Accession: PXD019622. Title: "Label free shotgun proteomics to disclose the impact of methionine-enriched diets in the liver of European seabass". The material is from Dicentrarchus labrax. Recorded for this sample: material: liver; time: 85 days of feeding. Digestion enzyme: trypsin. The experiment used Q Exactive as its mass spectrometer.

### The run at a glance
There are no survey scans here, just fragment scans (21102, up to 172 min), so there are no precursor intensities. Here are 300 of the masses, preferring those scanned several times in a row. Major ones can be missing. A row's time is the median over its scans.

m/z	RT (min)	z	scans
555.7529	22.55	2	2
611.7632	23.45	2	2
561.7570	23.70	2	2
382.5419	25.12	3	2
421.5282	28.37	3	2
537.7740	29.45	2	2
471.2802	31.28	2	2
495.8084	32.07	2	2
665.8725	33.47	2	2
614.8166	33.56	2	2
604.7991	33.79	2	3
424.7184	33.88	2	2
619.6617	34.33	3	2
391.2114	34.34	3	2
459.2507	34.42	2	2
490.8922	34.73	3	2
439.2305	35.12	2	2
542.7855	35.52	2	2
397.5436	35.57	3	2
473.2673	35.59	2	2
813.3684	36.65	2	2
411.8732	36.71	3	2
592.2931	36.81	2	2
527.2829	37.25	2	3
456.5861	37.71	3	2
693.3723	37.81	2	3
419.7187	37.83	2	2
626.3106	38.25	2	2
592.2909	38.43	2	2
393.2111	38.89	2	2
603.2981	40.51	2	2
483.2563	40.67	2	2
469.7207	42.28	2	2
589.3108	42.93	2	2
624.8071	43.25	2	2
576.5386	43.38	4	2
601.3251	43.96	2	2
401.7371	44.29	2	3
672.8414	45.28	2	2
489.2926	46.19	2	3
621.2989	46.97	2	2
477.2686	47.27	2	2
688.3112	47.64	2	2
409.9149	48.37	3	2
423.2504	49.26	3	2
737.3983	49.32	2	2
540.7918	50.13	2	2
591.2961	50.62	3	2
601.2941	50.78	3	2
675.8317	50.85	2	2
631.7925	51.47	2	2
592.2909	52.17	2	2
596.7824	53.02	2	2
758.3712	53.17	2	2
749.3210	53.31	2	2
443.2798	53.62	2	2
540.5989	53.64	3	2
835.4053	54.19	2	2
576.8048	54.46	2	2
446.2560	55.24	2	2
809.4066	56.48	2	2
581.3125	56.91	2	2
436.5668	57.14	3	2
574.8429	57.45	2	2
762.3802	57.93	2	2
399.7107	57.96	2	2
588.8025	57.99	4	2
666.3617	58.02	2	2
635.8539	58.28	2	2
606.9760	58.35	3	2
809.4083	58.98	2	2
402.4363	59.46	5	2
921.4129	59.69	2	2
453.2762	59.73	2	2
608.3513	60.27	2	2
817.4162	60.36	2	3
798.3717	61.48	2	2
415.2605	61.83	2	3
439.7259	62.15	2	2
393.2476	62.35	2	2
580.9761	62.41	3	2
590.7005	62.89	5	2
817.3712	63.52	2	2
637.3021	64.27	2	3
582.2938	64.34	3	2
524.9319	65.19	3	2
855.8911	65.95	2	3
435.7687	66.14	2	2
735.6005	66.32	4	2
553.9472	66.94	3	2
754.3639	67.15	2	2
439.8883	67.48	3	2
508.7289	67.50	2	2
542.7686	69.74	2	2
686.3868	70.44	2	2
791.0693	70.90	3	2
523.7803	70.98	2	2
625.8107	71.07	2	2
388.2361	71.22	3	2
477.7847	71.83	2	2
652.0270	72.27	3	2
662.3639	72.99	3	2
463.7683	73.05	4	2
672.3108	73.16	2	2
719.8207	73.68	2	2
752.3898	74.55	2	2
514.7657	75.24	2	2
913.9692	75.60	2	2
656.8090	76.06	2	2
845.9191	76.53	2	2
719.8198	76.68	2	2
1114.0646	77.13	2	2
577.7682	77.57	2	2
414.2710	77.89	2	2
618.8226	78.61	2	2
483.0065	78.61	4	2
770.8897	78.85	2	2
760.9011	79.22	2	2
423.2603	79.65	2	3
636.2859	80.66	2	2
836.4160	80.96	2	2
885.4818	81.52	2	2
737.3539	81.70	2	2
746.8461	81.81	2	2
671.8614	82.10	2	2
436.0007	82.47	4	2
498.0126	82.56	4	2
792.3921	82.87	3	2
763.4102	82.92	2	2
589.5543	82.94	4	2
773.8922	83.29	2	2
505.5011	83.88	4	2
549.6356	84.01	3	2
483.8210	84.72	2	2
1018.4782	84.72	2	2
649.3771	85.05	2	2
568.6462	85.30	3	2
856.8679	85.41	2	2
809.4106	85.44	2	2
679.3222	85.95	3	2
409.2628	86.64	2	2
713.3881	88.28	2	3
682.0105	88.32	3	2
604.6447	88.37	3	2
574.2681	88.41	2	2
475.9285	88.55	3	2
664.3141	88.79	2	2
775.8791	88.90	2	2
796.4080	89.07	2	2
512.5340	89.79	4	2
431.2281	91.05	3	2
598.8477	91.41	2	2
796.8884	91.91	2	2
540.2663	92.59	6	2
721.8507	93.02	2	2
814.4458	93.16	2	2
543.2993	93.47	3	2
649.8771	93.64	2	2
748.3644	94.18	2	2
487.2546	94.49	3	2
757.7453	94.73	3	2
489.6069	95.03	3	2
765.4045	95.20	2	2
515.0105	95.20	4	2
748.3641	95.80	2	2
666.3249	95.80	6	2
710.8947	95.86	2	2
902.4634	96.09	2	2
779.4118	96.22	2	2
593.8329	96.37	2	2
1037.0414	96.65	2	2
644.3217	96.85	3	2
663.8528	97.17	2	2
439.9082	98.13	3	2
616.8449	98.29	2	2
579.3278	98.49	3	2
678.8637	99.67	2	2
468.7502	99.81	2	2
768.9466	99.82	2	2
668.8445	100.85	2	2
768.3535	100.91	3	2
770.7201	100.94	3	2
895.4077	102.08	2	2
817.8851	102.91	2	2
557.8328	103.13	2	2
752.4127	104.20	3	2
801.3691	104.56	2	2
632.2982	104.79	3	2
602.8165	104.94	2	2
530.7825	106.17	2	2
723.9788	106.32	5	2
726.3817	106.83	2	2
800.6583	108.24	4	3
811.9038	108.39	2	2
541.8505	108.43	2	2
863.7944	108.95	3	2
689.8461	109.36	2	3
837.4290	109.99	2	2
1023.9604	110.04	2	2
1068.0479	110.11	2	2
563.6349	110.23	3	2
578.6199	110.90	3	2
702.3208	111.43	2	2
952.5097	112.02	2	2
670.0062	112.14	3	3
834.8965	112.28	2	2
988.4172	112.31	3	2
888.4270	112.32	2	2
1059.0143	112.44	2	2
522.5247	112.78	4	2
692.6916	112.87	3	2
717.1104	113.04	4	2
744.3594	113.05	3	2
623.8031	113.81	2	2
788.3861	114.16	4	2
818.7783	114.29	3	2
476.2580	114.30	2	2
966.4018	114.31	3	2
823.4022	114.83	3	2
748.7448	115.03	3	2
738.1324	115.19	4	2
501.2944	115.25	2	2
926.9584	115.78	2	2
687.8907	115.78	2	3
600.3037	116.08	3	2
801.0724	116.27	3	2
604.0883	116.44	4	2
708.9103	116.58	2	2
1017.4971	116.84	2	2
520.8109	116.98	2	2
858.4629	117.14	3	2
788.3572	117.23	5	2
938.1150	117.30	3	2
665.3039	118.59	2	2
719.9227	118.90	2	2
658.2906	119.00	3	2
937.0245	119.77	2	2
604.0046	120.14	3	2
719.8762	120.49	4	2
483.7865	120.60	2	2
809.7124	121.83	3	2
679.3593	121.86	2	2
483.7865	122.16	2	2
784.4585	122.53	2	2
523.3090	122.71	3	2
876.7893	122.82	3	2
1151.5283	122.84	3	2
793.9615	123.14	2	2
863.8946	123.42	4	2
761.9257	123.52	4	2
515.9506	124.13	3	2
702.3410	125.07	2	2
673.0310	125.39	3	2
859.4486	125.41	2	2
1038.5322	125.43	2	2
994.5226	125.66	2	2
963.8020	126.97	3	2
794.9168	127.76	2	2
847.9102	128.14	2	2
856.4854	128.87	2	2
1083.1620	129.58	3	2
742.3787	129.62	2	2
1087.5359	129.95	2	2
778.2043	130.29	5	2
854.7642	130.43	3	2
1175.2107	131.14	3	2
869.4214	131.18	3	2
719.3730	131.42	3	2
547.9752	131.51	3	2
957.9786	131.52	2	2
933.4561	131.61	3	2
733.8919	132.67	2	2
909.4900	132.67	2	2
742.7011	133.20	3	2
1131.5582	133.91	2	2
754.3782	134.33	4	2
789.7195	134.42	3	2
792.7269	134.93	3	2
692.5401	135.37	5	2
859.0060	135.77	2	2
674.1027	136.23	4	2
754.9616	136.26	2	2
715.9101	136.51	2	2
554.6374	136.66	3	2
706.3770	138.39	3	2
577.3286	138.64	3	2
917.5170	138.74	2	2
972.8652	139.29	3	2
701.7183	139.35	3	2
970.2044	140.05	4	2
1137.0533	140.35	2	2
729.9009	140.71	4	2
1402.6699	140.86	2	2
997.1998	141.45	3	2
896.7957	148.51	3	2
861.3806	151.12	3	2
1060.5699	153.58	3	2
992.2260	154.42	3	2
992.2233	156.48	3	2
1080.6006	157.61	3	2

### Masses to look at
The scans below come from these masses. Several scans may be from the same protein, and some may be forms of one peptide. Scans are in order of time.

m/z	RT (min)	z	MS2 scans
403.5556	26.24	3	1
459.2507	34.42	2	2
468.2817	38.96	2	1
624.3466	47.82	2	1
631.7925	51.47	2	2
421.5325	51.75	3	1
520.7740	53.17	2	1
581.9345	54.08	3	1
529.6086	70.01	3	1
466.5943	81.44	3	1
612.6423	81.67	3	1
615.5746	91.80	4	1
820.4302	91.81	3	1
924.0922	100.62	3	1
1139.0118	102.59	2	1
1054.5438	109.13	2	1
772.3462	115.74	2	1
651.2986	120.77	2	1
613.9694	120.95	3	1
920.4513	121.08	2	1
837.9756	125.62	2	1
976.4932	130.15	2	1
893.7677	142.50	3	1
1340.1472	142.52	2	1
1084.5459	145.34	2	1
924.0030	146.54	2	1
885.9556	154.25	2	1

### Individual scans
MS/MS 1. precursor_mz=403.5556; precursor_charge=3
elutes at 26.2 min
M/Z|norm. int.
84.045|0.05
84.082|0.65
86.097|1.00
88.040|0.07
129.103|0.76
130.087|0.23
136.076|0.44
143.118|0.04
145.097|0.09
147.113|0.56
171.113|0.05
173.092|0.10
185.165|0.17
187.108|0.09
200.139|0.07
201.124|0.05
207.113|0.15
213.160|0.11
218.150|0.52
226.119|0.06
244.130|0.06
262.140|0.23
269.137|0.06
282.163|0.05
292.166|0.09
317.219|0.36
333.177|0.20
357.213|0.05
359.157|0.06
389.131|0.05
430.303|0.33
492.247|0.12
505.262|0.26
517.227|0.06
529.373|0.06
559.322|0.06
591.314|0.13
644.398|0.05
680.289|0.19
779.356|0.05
Identified fragments:
147.113,y1
218.150,y2
317.219,y3
430.303,y4
529.373,y5
644.398,y6
292.166,b2
680.289,b6
779.356,b7
129.103,y1-H2O
130.087,y1-NH3
200.139,y2-H2O
201.124,y2-NH3
143.118,internal VA-CO
171.113,internal VA
185.165,internal VI-CO
213.160,internal VI
244.130,internal KD
389.131,internal DSAD
84.082,K-NH3 immonium
86.097,L/I immonium
88.040,D immonium
136.076,Y immonium
Best match: YKDSADVIVAK (0.99)

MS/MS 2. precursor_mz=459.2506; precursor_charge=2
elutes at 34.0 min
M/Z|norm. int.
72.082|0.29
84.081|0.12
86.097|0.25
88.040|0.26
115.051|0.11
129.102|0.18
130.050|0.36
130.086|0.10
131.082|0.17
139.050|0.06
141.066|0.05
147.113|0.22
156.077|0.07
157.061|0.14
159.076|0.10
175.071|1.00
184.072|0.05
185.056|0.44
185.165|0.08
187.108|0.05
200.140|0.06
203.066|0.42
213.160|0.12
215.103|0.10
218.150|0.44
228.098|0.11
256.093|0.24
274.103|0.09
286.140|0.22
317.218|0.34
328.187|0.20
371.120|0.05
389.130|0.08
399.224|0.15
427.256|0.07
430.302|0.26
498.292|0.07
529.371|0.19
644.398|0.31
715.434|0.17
Compared with scan 1, this peptide measures about 291.16 Da lighter. The peaks in common include scan 1's y1, y2, y3, y4, y5 and y6. Shifted by that mass: scan 1's b6 to 389.130 (b4 here).
Identified fragments:
147.113,y1
218.150,y2
317.218,y3
430.302,y4
529.371,y5
644.398,y6
715.434,y7
203.066,b2
274.103,b3
389.130,b4
129.102,y1-H2O
130.086,y1-NH3
200.140,y2-H2O
185.056,b2-H2O
256.093,b3-H2O
371.120,b4-H2O
88.040,a1
175.071,a2
131.082,internal SA-CO
141.066,internal SA-H2O
159.076,internal SA
185.165,internal VI-CO
187.108,internal DV-CO
213.160,internal VI
215.103,internal DV
286.140,internal ADV
328.187,internal DVI
399.224,internal ADVI
427.256,internal DVIV
72.082,V immonium
84.081,K-NH3 immonium
86.097,L/I immonium
Best match: DSADVIVAK (0.99)

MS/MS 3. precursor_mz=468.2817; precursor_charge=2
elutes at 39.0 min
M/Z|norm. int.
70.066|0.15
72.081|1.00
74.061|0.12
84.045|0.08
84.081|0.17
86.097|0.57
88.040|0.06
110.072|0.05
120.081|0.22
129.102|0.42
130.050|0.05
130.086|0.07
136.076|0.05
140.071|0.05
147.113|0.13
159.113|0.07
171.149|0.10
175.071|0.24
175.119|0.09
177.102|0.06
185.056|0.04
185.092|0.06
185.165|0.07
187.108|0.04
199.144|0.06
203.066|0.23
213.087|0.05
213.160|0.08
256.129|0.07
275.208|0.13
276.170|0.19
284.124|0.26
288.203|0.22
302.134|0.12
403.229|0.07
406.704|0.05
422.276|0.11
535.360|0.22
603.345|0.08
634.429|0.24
Identified fragments:
147.113,y1
275.208,y2
422.276,y3
535.360,y4
634.429,y5
203.066,b2
302.134,b3
129.102,y1-H2O
130.086,y1-NH3
185.056,b2-H2O
284.124,b3-H2O
88.040,a1
175.071,a2
159.113,internal SV-CO
171.149,internal VV-CO
185.165,internal VL-CO
187.108,internal SV
199.144,internal VV
213.160,internal VL
276.170,internal FK
72.081,V immonium
84.081,K-NH3 immonium
86.097,L/I immonium
120.081,F immonium
Best match: DSVVLFKK (0.99)

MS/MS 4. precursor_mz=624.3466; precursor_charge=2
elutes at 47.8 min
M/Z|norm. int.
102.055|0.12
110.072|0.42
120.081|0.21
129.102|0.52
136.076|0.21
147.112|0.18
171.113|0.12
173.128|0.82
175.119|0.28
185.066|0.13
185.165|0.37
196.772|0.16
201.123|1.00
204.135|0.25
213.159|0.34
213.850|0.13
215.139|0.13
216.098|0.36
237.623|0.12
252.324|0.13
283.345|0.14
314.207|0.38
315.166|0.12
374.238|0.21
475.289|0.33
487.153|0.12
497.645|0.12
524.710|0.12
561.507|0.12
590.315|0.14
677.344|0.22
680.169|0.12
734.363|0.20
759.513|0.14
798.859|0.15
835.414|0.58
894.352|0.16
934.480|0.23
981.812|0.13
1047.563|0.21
Identified fragments:
147.112,y1
204.135,y2
374.238,y4
475.289,y5
590.315,y6
677.344,y7
734.363,y8
835.414,y9
934.480,y10
1047.563,y11
201.123,b2
314.207,b3
129.102,y1-H2O
173.128,a2
171.113,internal GI
185.165,internal VI-CO
213.159,internal VI
Best match: TVIVTGSN[Deamidated]TGIGK (0.99)

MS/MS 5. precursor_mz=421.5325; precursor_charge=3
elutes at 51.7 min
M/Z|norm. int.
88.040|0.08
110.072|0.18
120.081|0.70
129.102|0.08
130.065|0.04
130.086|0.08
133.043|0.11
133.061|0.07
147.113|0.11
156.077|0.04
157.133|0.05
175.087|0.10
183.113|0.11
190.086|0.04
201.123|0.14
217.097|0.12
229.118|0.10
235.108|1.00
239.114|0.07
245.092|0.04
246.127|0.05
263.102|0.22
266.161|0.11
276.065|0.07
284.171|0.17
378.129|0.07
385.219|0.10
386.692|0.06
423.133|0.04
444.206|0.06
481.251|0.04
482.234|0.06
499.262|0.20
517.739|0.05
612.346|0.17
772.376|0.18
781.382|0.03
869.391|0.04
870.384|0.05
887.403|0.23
Identified fragments:
147.113,y1
284.171,y2
385.219,y3
499.262,y4
612.346,y5
772.376,y6
386.692,y6++
887.403,y7
444.206,y7++
517.739,y8++
229.118,b2
129.102,y1-H2O
130.086,y1-NH3
266.161,y2-H2O
481.251,y4-H2O
482.234,y4-NH3
869.391,y7-H2O
870.384,y7-NH3
201.123,a2
235.108,internal DF-CO
239.114,internal TH
263.102,internal DF
276.065,internal DC[Carbamidomethyl]
378.129,internal DFD
423.133,internal FDC[Carbamidomethyl]
88.040,D immonium
110.072,H immonium
120.081,F immonium
133.043,C(cam) immonium
Best match: IDFDC[Carbamidomethyl]LNTHK (0.99)

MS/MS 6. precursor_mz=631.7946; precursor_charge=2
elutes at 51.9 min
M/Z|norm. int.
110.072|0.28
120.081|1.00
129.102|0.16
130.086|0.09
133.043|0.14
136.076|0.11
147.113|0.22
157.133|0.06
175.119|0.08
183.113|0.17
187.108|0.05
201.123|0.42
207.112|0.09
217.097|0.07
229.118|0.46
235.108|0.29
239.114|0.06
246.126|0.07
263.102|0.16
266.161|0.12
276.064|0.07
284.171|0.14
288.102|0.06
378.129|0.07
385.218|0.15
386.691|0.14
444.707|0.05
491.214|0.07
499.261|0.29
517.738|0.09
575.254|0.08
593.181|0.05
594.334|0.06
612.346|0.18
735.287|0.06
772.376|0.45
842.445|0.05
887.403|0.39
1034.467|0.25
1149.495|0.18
The same neutral mass as scan 5, at another charge and at about the same time. The peaks in common include that scan's y2, y3, y4, y5, y6, y6++, y7 and y8++.
Identified fragments:
147.113,y1
284.171,y2
385.218,y3
499.261,y4
612.346,y5
772.376,y6
386.691,y6++
887.403,y7
1034.467,y8
517.738,y8++
1149.495,y9
575.254,y9++
229.118,b2
491.214,b4
129.102,y1-H2O
130.086,y1-NH3
266.161,y2-H2O
594.334,y5-H2O
201.123,a2
235.108,internal DF-CO
239.114,internal TH
263.102,internal DF
276.064,internal DC[Carbamidomethyl]
378.129,internal DFD
110.072,H immonium
120.081,F immonium
133.043,C(cam) immonium
Best match: IDFDC[Carbamidomethyl]LNTHK (0.99)

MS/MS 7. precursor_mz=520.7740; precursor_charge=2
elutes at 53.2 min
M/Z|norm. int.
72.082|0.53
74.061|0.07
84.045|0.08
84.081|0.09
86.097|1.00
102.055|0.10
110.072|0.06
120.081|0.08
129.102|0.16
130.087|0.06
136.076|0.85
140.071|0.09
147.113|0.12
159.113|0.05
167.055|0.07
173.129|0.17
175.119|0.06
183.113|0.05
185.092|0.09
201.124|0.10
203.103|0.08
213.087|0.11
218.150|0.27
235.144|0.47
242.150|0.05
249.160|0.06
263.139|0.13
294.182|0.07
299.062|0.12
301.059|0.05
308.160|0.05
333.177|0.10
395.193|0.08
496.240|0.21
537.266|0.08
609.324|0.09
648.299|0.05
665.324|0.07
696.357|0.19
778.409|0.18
Identified fragments:
147.113,y1
294.182,y2
537.266,y4
665.324,y5
778.409,y6
263.139,b2
129.102,y1-H2O
130.087,y1-NH3
648.299,y5-NH3
235.144,a2
242.150,internal LQ
72.082,V immonium
84.045,E-H2O immonium
84.081,K-NH3 immonium
86.097,L/I immonium
102.055,E immonium
120.081,F immonium
136.076,Y immonium
Best match: VYLQNEFK (0.99)

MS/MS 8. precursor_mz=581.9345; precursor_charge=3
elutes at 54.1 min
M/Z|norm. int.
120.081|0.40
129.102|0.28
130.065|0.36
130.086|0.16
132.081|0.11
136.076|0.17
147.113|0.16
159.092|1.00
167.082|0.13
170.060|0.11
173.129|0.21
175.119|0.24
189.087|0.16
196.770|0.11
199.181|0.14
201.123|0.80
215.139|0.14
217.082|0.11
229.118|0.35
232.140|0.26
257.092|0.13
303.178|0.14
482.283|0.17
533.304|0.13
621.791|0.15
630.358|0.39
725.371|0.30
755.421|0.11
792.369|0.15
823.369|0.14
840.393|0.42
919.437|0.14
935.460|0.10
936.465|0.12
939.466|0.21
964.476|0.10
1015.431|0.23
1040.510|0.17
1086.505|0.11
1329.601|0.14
Identified fragments:
175.119,y1
232.140,y2
482.283,y4
725.371,y6
840.393,y7
939.466,y8
1040.510,y9
621.791,y11++
1329.601,y12
229.118,b2
823.369,y7-NH3
201.123,a2
189.087,internal DT-CO
217.082,internal DT
159.092,W immonium
Best match: VEWSSDTVDNEHLGR (0.99)

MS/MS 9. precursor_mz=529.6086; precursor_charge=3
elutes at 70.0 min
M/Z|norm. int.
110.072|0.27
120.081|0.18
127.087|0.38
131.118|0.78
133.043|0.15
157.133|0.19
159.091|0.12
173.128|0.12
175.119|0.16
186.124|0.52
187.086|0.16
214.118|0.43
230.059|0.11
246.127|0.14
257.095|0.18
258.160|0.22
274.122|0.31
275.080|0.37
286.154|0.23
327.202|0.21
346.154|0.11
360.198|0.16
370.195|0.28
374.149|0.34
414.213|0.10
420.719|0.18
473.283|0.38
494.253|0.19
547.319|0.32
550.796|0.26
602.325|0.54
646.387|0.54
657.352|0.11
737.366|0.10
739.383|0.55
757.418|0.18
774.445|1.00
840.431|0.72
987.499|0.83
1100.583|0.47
Identified fragments:
175.119,y1
360.198,y3
473.283,y4
602.325,y5
739.383,y6
370.195,y6++
840.431,y7
420.719,y7++
987.499,y8
494.253,y8++
1100.583,y9
550.796,y9++
657.352,y11++
737.366,y12++
274.122,b2
246.127,a2
186.124,internal NV-CO
214.118,internal NV
275.080,internal C[Carbamidomethyl]N
327.202,internal NVL
374.149,internal C[Carbamidomethyl]NV
110.072,H immonium
120.081,F immonium
133.043,C(cam) immonium
Best match: LC[Carbamidomethyl]NVLFTHELANR (0.99)

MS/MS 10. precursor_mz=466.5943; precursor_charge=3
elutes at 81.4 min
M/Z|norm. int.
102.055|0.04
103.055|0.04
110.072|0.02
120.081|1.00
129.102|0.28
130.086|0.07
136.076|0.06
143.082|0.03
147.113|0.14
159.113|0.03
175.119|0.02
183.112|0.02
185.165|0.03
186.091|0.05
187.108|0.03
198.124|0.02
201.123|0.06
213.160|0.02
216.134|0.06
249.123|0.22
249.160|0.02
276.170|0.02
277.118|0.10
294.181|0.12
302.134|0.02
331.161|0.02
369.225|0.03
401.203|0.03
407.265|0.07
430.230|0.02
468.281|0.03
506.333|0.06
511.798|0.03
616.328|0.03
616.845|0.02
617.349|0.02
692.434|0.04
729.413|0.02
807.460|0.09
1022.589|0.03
Identified fragments:
147.113,y1
294.181,y2
407.265,y3
506.333,y4
692.434,y6
807.460,y7
468.281,y8++
1022.589,y9
511.798,y9++
277.118,b2
129.102,y1-H2O
130.086,y1-NH3
276.170,y2-H2O
616.845,y11-H2O++
249.123,a2
159.113,internal VS-CO
185.165,internal VL-CO
187.108,internal VS
198.124,internal SK-H2O
213.160,internal VL
216.134,internal SK
302.134,internal DSV
331.161,internal SKD
401.203,internal DSVV
430.230,internal VSKD
102.055,E immonium
120.081,F immonium
617.349,y11-H2O++ M+1
Best match: FEVSKDSVVLFK (0.99)

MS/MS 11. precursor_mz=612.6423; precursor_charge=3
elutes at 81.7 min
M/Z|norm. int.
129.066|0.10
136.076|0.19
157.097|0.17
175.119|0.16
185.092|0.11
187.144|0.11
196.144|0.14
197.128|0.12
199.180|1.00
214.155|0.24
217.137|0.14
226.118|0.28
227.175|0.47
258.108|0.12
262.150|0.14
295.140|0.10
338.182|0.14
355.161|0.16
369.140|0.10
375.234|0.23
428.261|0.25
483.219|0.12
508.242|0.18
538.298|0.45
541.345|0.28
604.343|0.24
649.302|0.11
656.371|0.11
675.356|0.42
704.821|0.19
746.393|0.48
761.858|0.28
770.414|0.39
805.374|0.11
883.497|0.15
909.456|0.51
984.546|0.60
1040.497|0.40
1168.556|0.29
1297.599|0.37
Identified fragments:
175.119,y1
262.150,y2
375.234,y3
538.298,y4
675.356,y5
338.182,y5++
746.393,y6
909.456,y7
1040.497,y8
1168.556,y9
1297.599,y10
649.302,y10++
761.858,y12++
508.242,y12+++
805.374,y13++
227.175,b2
704.821,y11-NH3++
199.180,a2
157.097,internal SP-CO
185.092,internal SP
226.118,internal PQ
258.108,internal QE
355.161,internal PQE
483.219,internal PQEQ
136.076,Y immonium
Best match: LLSPQEQMYAHYLSR (0.99)

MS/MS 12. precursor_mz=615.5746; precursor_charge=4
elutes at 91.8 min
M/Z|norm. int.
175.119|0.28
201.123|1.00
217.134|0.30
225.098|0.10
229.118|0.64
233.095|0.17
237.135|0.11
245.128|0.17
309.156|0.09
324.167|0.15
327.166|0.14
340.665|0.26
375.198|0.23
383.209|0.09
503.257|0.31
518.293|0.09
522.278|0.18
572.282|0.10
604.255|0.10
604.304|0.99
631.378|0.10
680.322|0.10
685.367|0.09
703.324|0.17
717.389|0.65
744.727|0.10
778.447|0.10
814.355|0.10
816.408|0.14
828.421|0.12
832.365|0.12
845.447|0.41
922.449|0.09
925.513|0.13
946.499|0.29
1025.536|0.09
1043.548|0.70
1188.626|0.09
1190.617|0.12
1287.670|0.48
Identified fragments:
175.119,y1
375.198,y3
503.257,y4
604.304,y5
717.389,y6
845.447,y7
946.499,y8
1043.548,y9
522.278,y9++
1190.617,y10
1287.670,y11
229.118,b2
832.365,b7
828.421,y7-NH3
1025.536,y9-H2O
814.355,b7-H2O
201.123,a2
217.134,internal PF-CO
225.098,internal SH
233.095,internal MT
237.135,internal HV
245.128,internal PF
309.156,internal PTQ-H2O
324.167,internal SHV
327.166,internal PTQ
Best match: VEMTFSHVLKPFPTQITQAER (0.99)
Probable co-eluting peptide: RGHTNNLEFFLSNIGK/3 at m/z 616.32, with y5 518.293, y6 631.378, b6 680.322, y7 778.447, b8 922.449, y8 925.513

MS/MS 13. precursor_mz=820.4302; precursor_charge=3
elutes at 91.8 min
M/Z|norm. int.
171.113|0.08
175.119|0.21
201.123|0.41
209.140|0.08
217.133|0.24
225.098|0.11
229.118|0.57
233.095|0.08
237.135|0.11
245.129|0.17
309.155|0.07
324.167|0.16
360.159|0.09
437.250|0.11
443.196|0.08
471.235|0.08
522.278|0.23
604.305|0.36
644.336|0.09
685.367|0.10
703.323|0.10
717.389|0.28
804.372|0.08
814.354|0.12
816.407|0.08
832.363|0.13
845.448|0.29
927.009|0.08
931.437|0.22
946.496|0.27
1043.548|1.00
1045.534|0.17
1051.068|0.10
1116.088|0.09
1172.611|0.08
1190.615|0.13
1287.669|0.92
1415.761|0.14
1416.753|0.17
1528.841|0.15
The same neutral mass as scan 12, at another charge and at about the same time. Shared peaks include scan 12's y5, y6, y7, y8, y9, y9++, y10 and y11.
Identified fragments:
175.119,y1
604.305,y5
717.389,y6
845.448,y7
946.496,y8
1043.548,y9
522.278,y9++
1190.615,y10
1287.669,y11
644.336,y11++
1415.761,y12
1528.841,y13
1116.088,y19++
229.118,b2
360.159,b3
832.363,b7
931.437,b8
1172.611,b10
443.196,b4-H2O
814.354,b7-H2O
201.123,a2
804.372,a7
209.140,internal HV-CO
217.133,internal PF-CO
225.098,internal SH
233.095,internal MT
237.135,internal HV
245.129,internal PF
324.167,internal SHV
437.250,internal SHVL
471.235,internal FSHV
1416.753,y12 M+1
Best match: VEMTFSHVLKPFPTQITQAER (0.99)

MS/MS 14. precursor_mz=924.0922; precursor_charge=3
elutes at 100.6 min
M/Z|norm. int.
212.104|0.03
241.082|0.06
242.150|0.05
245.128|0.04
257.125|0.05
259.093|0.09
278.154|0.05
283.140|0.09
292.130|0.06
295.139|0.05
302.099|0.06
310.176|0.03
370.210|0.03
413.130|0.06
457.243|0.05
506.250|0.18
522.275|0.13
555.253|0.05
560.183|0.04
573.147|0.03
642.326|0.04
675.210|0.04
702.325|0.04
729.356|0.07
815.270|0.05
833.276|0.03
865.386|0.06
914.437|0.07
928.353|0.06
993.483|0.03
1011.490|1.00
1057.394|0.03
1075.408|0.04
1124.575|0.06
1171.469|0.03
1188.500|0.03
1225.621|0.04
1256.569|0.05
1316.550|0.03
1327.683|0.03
Identified fragments:
310.176,y2
457.243,y3
642.326,y5
729.356,y6
914.437,y8
1011.490,y9
506.250,y9++
1124.575,y10
1225.621,y11
302.099,b3
560.183,b5
675.210,b6
833.276,b8
1075.408,b10
1188.500,b11
1316.550,b12
993.483,y9-H2O
413.130,b4-H2O
815.270,b8-H2O
928.353,b9-H2O
1057.394,b10-H2O
241.082,internal EE-H2O
242.150,internal LQ
257.125,internal QQ
259.093,internal EE
283.140,internal PGQ
370.210,internal LQQ
555.253,internal PGQSGQ
Best match: GDEEEDGTLELQQTTIPGQSGQFYK (0.99)

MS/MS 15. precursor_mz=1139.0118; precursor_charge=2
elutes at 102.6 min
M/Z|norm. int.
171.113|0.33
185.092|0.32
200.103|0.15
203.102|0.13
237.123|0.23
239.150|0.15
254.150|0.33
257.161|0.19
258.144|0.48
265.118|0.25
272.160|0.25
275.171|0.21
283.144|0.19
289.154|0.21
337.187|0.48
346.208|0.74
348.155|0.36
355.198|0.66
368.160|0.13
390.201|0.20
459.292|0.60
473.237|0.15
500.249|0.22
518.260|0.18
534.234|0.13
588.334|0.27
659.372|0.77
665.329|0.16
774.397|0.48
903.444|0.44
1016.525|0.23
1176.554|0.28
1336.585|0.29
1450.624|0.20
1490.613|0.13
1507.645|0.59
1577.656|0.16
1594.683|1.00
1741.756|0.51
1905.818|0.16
Identified fragments:
275.171,y2
346.208,y3
459.292,y4
588.334,y5
659.372,y6
774.397,y7
903.444,y8
1016.525,y9
1176.554,y10
1336.585,y11
1450.624,y12
1507.645,y13
1594.683,y14
1741.756,y15
171.113,b2
272.160,b3
257.161,y2-H2O
258.144,y2-NH3
1490.613,y13-NH3
1577.656,y14-NH3
254.150,b3-H2O
355.198,b4-H2O
518.260,b5-H2O
665.329,b6-H2O
185.092,internal TT-H2O
200.103,internal AQ
203.102,internal TT
237.123,internal TY-CO
265.118,internal TY
Best match: GITTYFSGNC[Carbamidomethyl]C[Carbamidomethyl]LEDAELAQK (0.99)

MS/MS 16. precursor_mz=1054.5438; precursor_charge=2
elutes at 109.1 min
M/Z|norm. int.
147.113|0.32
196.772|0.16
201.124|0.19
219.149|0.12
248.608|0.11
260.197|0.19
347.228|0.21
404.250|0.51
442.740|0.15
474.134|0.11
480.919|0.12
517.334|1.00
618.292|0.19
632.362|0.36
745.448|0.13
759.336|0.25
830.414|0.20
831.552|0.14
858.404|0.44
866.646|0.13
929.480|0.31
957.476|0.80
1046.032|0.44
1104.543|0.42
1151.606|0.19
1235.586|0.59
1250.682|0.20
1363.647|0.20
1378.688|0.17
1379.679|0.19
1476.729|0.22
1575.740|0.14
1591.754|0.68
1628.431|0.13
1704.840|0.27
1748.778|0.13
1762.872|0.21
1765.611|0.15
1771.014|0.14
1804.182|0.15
Identified fragments:
147.113,y1
260.197,y2
347.228,y3
404.250,y4
517.334,y5
632.362,y6
745.448,y7
1151.606,y10
1250.682,y11
759.336,b7
858.404,b8
957.476,b9
1104.543,b10
1235.586,b11
618.292,b11++
1363.647,b12
1476.729,b13
1591.754,b14
1704.840,b15
830.414,a8
929.480,a9
1046.032,prec-NH3++
201.124,internal SL
Best match: RESGSNQVVFMQLDLGSLK (0.99)

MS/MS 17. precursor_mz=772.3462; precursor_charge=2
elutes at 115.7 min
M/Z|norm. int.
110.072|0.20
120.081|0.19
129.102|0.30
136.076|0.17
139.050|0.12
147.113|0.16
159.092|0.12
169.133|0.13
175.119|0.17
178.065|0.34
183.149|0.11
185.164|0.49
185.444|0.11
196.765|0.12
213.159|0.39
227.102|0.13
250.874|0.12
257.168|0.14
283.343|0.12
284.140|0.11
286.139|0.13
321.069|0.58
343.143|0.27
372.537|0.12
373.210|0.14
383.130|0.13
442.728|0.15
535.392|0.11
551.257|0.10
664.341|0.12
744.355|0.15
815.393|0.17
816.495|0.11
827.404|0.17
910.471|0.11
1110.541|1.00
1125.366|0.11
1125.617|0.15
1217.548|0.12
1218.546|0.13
Identified fragments:
175.119,y1
551.257,y5
664.341,y6
827.404,y7
1110.541,y9
321.069,b2
136.076,Y immonium
159.092,W immonium
Best match: C[Carbamidomethyl]C[Carbamidomethyl]IPWYIMTSGR (0.99)

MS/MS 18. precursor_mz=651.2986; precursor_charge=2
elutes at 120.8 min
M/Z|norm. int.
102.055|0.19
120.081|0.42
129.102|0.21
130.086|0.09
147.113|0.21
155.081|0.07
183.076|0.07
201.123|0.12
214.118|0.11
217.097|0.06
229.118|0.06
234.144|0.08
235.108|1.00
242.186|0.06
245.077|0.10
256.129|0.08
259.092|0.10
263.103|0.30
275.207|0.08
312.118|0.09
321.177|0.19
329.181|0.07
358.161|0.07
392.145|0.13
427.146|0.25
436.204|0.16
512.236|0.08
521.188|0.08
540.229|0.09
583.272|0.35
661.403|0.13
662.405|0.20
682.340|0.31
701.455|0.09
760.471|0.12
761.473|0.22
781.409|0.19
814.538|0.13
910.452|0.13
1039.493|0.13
Identified fragments:
147.113,y1
234.144,y2
321.177,y3
436.204,y4
583.272,y5
682.340,y6
781.409,y7
910.452,y8
1039.493,y9
263.103,b2
392.145,b3
521.188,b4
129.102,y1-H2O
130.086,y1-NH3
235.108,a2
201.123,internal EV-CO
229.118,internal EV
259.092,internal EE
358.161,internal EEV
102.055,E immonium
120.081,F immonium
Best match: N[Deamidated]FEEVVFDSSK (0.98)

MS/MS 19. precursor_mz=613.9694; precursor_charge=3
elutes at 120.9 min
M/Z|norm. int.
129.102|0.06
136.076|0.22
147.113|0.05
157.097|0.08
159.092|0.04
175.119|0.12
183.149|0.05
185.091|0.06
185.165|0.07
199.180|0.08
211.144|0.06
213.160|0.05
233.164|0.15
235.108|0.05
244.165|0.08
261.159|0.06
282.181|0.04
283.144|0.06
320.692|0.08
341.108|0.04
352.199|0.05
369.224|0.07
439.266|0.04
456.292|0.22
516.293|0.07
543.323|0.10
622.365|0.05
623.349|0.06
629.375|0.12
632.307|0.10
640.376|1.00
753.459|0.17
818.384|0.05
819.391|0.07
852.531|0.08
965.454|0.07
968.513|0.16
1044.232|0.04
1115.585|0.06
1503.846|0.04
Identified fragments:
175.119,y1
456.292,y4
543.323,y5
640.376,y6
320.692,y6++
753.459,y7
852.531,y8
439.266,y4-NH3
622.365,y6-H2O
623.349,y6-NH3
283.144,a2
157.097,internal PS-CO
183.149,internal LP-CO
185.091,internal PS
185.165,internal LV-CO
211.144,internal LP
213.160,internal LV
282.181,internal PLA
136.076,Y immonium
Best match: YFDSDC[Carbamidomethyl]SLVLPSPLAR (0.90)

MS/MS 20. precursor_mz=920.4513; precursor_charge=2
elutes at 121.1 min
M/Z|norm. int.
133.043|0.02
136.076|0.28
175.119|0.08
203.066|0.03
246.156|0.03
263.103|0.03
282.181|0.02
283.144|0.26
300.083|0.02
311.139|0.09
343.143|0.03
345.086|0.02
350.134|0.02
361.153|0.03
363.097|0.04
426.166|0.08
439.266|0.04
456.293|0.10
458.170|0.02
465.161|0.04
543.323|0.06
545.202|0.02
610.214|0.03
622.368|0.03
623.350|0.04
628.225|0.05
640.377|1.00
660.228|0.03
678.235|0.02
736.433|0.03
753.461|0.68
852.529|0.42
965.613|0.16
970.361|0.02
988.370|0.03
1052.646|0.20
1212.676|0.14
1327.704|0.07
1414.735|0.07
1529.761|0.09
Same neutral mass as scan 19, in a different charge state and at about the same time. The peaks in common include that scan's y1, y4, y5, y6, y7 and y8.
Identified fragments:
175.119,y1
246.156,y2
456.293,y4
543.323,y5
640.377,y6
753.461,y7
852.529,y8
965.613,y9
1052.646,y10
1212.676,y11
1327.704,y12
1414.735,y13
1529.761,y14
311.139,b2
426.166,b3
628.225,b5
988.370,b8
439.266,y4-NH3
622.368,y6-H2O
623.350,y6-NH3
736.433,y7-NH3
610.214,b5-H2O
970.361,b8-H2O
283.144,a2
203.066,internal DS
263.103,internal FD
282.181,internal PLA
343.143,internal C[Carbamidomethyl]SL-H2O
345.086,internal SDC[Carbamidomethyl]-H2O
350.134,internal FDS
361.153,internal C[Carbamidomethyl]SL
363.097,internal SDC[Carbamidomethyl]
465.161,internal FDSD
133.043,C(cam) immonium
136.076,Y immonium
Best match: YFDSDC[Carbamidomethyl]SLVLPSPLAR (0.99)

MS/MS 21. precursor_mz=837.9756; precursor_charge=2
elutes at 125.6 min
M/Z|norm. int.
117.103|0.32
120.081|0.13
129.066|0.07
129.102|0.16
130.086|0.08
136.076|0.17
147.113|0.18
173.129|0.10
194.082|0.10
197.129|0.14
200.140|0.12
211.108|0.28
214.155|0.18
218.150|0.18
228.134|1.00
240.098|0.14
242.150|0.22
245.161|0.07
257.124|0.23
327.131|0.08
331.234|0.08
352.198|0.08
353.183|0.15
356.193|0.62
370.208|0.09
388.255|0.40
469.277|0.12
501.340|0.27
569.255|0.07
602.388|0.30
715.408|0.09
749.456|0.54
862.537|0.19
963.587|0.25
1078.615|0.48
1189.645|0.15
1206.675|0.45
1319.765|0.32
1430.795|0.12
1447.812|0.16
Identified fragments:
147.113,y1
218.150,y2
331.234,y3
388.255,y4
501.340,y5
602.388,y6
749.456,y7
862.537,y8
963.587,y9
1078.615,y10
1206.675,y11
1319.765,y12
1447.812,y13
228.134,b2
356.193,b3
469.277,b4
129.102,y1-H2O
130.086,y1-NH3
1189.645,y11-NH3
1430.795,y13-NH3
715.408,y13-H2O++
211.108,b2-NH3
200.140,a2
214.155,internal QL-CO
242.150,internal QL
257.124,internal QQ
370.208,internal QQL
120.081,F immonium
Best match: VQQLQDTIFTLGLAK (0.99)

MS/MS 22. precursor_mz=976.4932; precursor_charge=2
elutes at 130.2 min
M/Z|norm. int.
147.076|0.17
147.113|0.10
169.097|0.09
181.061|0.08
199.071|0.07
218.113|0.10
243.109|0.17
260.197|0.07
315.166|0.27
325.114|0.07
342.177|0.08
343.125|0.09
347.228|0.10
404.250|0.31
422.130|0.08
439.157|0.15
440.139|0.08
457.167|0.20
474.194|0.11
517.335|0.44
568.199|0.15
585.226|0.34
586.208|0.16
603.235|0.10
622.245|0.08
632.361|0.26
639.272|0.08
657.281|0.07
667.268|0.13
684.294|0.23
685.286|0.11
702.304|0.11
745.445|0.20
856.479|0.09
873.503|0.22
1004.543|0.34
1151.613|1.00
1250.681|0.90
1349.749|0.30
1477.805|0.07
Relative to scan 16, this peptide measures about 156.10 Da lighter. Shared peaks include scan 16's y2, y3, y4, y5, y6, y7, y10 and y11. Moved by the same mass: that scan's b7 to 603.235 (b6 here), b8 to 702.304 (b7 here).
Identified fragments:
147.113,y1
260.197,y2
347.228,y3
404.250,y4
517.335,y5
632.361,y6
745.445,y7
873.503,y8
1004.543,y9
1151.613,y10
1250.681,y11
1349.749,y12
1477.805,y13
603.235,b6
702.304,b7
856.479,y8-NH3
199.071,b2-H2O
343.125,b4-H2O
457.167,b5-H2O
585.226,b6-H2O
586.208,b6-NH3
684.294,b7-H2O
243.109,internal NQ
342.177,internal NQV
Best match: ESGSNQVVFMQLDLGSLK (0.99)

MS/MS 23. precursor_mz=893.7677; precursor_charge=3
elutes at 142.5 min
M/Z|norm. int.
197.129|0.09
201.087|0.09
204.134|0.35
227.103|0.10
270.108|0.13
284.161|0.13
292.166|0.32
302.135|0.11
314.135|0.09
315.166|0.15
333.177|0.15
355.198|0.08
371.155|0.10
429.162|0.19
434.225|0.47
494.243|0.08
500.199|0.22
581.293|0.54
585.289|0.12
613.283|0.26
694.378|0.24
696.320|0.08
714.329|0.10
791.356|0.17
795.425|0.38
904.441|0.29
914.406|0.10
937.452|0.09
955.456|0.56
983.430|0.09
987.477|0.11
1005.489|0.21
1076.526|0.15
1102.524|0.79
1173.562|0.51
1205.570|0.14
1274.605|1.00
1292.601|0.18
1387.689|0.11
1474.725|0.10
Identified fragments:
204.134,y2
333.177,y3
434.225,y4
581.293,y5
694.378,y6
795.425,y7
955.456,y8
1102.524,y9
1173.562,y10
1274.605,y11
1387.689,y12
1474.725,y13
292.166,b2
791.356,b7
904.441,b8
1005.489,b9
1076.526,b10
1205.570,b11
1292.601,b12
315.166,y3-H2O
937.452,y8-H2O
987.477,b9-H2O
494.243,b9-H2O++
201.087,internal AE
227.103,internal PE
302.135,internal TAE
314.135,internal PES
355.198,internal KPE
429.162,internal PESD
500.199,internal PESDA
613.283,internal PESDAI
Best match: YKPESDAITAESITAFC[Carbamidomethyl]TLFTEGK (0.99)

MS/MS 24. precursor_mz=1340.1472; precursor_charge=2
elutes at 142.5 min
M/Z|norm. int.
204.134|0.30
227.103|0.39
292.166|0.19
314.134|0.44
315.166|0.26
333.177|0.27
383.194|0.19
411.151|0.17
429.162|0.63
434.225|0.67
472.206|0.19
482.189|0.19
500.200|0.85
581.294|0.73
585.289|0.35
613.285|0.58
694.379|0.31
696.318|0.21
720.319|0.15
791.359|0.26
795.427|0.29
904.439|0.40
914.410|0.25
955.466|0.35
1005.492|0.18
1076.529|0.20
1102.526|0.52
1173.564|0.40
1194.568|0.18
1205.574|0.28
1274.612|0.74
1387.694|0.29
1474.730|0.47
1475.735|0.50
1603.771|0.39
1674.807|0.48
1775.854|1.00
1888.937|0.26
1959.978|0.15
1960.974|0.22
The same neutral mass as scan 23, in a different charge state and at about the same time. The peaks in common include scan 23's y6, y7, y8, y9, y10, y11, y12 and y13.
Identified fragments:
204.134,y2
333.177,y3
434.225,y4
581.294,y5
694.379,y6
795.427,y7
955.466,y8
1102.526,y9
1173.564,y10
1274.612,y11
1387.694,y12
1474.730,y13
1603.771,y14
1674.807,y15
1775.854,y16
1888.937,y17
1959.978,y18
1194.568,y22++
292.166,b2
720.319,b6
791.359,b7
904.439,b8
1005.492,b9
1076.529,b10
1205.574,b11
315.166,y3-H2O
227.103,internal PE
314.134,internal PES
429.162,internal PESD
500.200,internal PESDA
613.285,internal PESDAI
1475.735,y13 M+1
1960.974,y18 M+1
Best match: YKPESDAITAESITAFC[Carbamidomethyl]TLFTEGK (0.99)

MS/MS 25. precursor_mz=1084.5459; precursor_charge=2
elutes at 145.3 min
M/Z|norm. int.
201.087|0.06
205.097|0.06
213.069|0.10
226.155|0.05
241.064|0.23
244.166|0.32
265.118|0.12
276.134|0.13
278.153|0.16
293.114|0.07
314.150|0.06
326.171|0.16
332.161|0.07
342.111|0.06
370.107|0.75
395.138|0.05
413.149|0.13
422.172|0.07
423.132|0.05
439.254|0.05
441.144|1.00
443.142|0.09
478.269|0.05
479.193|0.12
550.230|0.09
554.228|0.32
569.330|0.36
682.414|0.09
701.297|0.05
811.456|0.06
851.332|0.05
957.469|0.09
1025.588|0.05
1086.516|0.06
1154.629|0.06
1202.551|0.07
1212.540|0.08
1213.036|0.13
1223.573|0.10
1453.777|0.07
Identified fragments:
244.166,y2
569.330,y5
682.414,y6
811.456,y7
1025.588,y9
1154.629,y10
1453.777,y13
293.114,b2
226.155,y2-H2O
422.172,b3-H2O
479.193,b4-H2O
550.230,b5-H2O
265.118,a2
276.134,internal FGA
326.171,internal PID
439.254,internal LPID
Best match: EYFGAFGEIETIELPIDPK (0.90)

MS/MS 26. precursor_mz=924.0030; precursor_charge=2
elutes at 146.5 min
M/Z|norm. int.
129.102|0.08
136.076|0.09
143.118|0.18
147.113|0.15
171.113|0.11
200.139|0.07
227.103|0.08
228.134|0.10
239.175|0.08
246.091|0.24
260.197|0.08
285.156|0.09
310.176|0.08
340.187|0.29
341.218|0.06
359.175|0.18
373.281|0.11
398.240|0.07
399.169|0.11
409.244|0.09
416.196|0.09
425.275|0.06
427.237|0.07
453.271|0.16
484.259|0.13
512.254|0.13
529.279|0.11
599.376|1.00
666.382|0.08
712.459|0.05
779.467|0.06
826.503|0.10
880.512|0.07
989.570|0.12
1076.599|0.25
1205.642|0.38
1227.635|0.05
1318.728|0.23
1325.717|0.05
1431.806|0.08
Identified fragments:
147.113,y1
260.197,y2
373.281,y3
599.376,y5
712.459,y6
826.503,y7
989.570,y8
1076.599,y9
1205.642,y10
1318.728,y11
1431.806,y12
171.113,b2
416.196,b4
529.279,b5
129.102,y1-H2O
399.169,b4-NH3
512.254,b5-NH3
143.118,a2
200.139,internal NL-CO
227.103,internal PE
228.134,internal NL
246.091,internal MN
340.187,internal IPE
341.218,internal NLL
359.175,internal IMN
453.271,internal IPEL
136.076,Y immonium
Best match: GIMNLLESYNIPELIK (0.99)

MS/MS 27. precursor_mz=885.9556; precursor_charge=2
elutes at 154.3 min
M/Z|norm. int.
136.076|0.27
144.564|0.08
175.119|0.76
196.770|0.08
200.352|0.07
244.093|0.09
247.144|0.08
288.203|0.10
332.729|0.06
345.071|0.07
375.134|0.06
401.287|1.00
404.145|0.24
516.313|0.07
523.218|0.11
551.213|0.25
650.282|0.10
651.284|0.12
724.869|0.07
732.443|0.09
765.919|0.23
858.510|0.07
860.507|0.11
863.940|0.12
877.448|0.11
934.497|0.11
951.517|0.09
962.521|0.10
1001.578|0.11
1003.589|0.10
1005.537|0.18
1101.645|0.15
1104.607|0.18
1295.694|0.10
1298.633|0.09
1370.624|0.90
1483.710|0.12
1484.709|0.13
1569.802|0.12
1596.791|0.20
Identified fragments: none made
Best match: unknown

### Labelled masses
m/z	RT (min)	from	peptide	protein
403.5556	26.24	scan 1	YKDSADVIVAK	PDI
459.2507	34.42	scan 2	DSADVIVAK	PDI
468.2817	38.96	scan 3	DSVVLFKK	PDI
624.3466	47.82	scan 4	TVIVTGSN[Deamidated]TGIGK	Dehydrogenase/reductase (SDR family) member 13b.1 (A0A8C4E8Y3)
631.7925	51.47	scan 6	IDFDC[Carbamidomethyl]LNTHK	Dehydrogenase/reductase (SDR family) member 13b.1 (A0A8C4E8Y3)
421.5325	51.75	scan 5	IDFDC[Carbamidomethyl]LNTHK	Dehydrogenase/reductase (SDR family) member 13b.1 (A0A8C4E8Y3)
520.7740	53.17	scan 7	VYLQNEFK	lrpprc
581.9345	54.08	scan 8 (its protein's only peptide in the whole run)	VEWSSDTVDNEHLGR	ppp1r11 (rests on one peptide)
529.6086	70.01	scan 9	LC[Carbamidomethyl]NVLFTHELANR	Dehydrogenase/reductase (SDR family) member 13b.1 (A0A8C4E8Y3)
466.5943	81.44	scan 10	FEVSKDSVVLFK	PDI
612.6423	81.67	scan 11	LLSPQEQMYAHYLSR	dpp3
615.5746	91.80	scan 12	VEMTFSHVLKPFPTQITQAER	rpn1
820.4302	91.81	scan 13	VEMTFSHVLKPFPTQITQAER	rpn1
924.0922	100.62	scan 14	GDEEEDGTLELQQTTIPGQSGQFYK	rpn1
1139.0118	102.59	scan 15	GITTYFSGNC[Carbamidomethyl]C[Carbamidomethyl]LEDAELAQK	dpp3
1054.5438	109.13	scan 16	RESGSNQVVFMQLDLGSLK	Dehydrogenase/reductase (SDR family) member 13b.1 (A0A8C4E8Y3)
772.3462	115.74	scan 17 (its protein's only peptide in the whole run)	C[Carbamidomethyl]C[Carbamidomethyl]IPWYIMTSGR	uap1 (rests on one peptide)
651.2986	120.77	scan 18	N[Deamidated]FEEVVFDSSK	PDI
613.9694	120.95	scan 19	YFDSDC[Carbamidomethyl]SLVLPSPLAR	Zgc:64106 (A0A8P4GEM3)
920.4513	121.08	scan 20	YFDSDC[Carbamidomethyl]SLVLPSPLAR	Zgc:64106 (A0A8P4GEM3)
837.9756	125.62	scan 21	VQQLQDTIFTLGLAK	lrpprc
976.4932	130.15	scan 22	ESGSNQVVFMQLDLGSLK	Dehydrogenase/reductase (SDR family) member 13b.1 (A0A8C4E8Y3)
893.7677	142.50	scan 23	YKPESDAITAESITAFC[Carbamidomethyl]TLFTEGK	PDI
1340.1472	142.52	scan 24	YKPESDAITAESITAFC[Carbamidomethyl]TLFTEGK	PDI
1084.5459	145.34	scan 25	EYFGAFGEIETIELPIDPK	RRM domain-containing protein (A0A8C4H6K0)
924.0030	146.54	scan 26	GIMNLLESYNIPELIK	lrpprc
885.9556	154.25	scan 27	unlabelled	-

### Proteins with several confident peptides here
- Scans 1, 2, 3, 10, 18, 23 and 24: 6 peptides of Protein disulfide-isomerase (PDI, U3LS30). These scans cover residues 194-206, 325-348, 374-384 and 412-422 of its 513 residues.
- Scans 4, 5, 6, 9, 16 and 22: 5 peptides of Dehydrogenase/reductase (SDR family) member 13b.1 (LOC127362367, A0A8C4E8Y3). These scans cover residues 38-50, 82-100, 178-187 and 207-219 of its 318 residues.
- Scans 7, 21 and 26: 3 peptides of Leucine rich pentatricopeptide repeat containing (lrpprc, A0A8C4NXJ6). These scans cover residues 183-190, 637-652 and 814-828 of its 1396 residues.
- Scans 11 and 15: 2 peptides of Dipeptidyl peptidase 3 (dpp3, A0A8C4DG59). These scans cover residues 84-98 and 226-245 of its 785 residues.
- Scans 12, 13 and 14: 2 peptides of Dolichyl-diphosphooligosaccharide--protein glycosyltransferase subunit 1 (rpn1, A0A8C4HS16). These scans cover residues 87-111 and 128-148 of its 604 residues.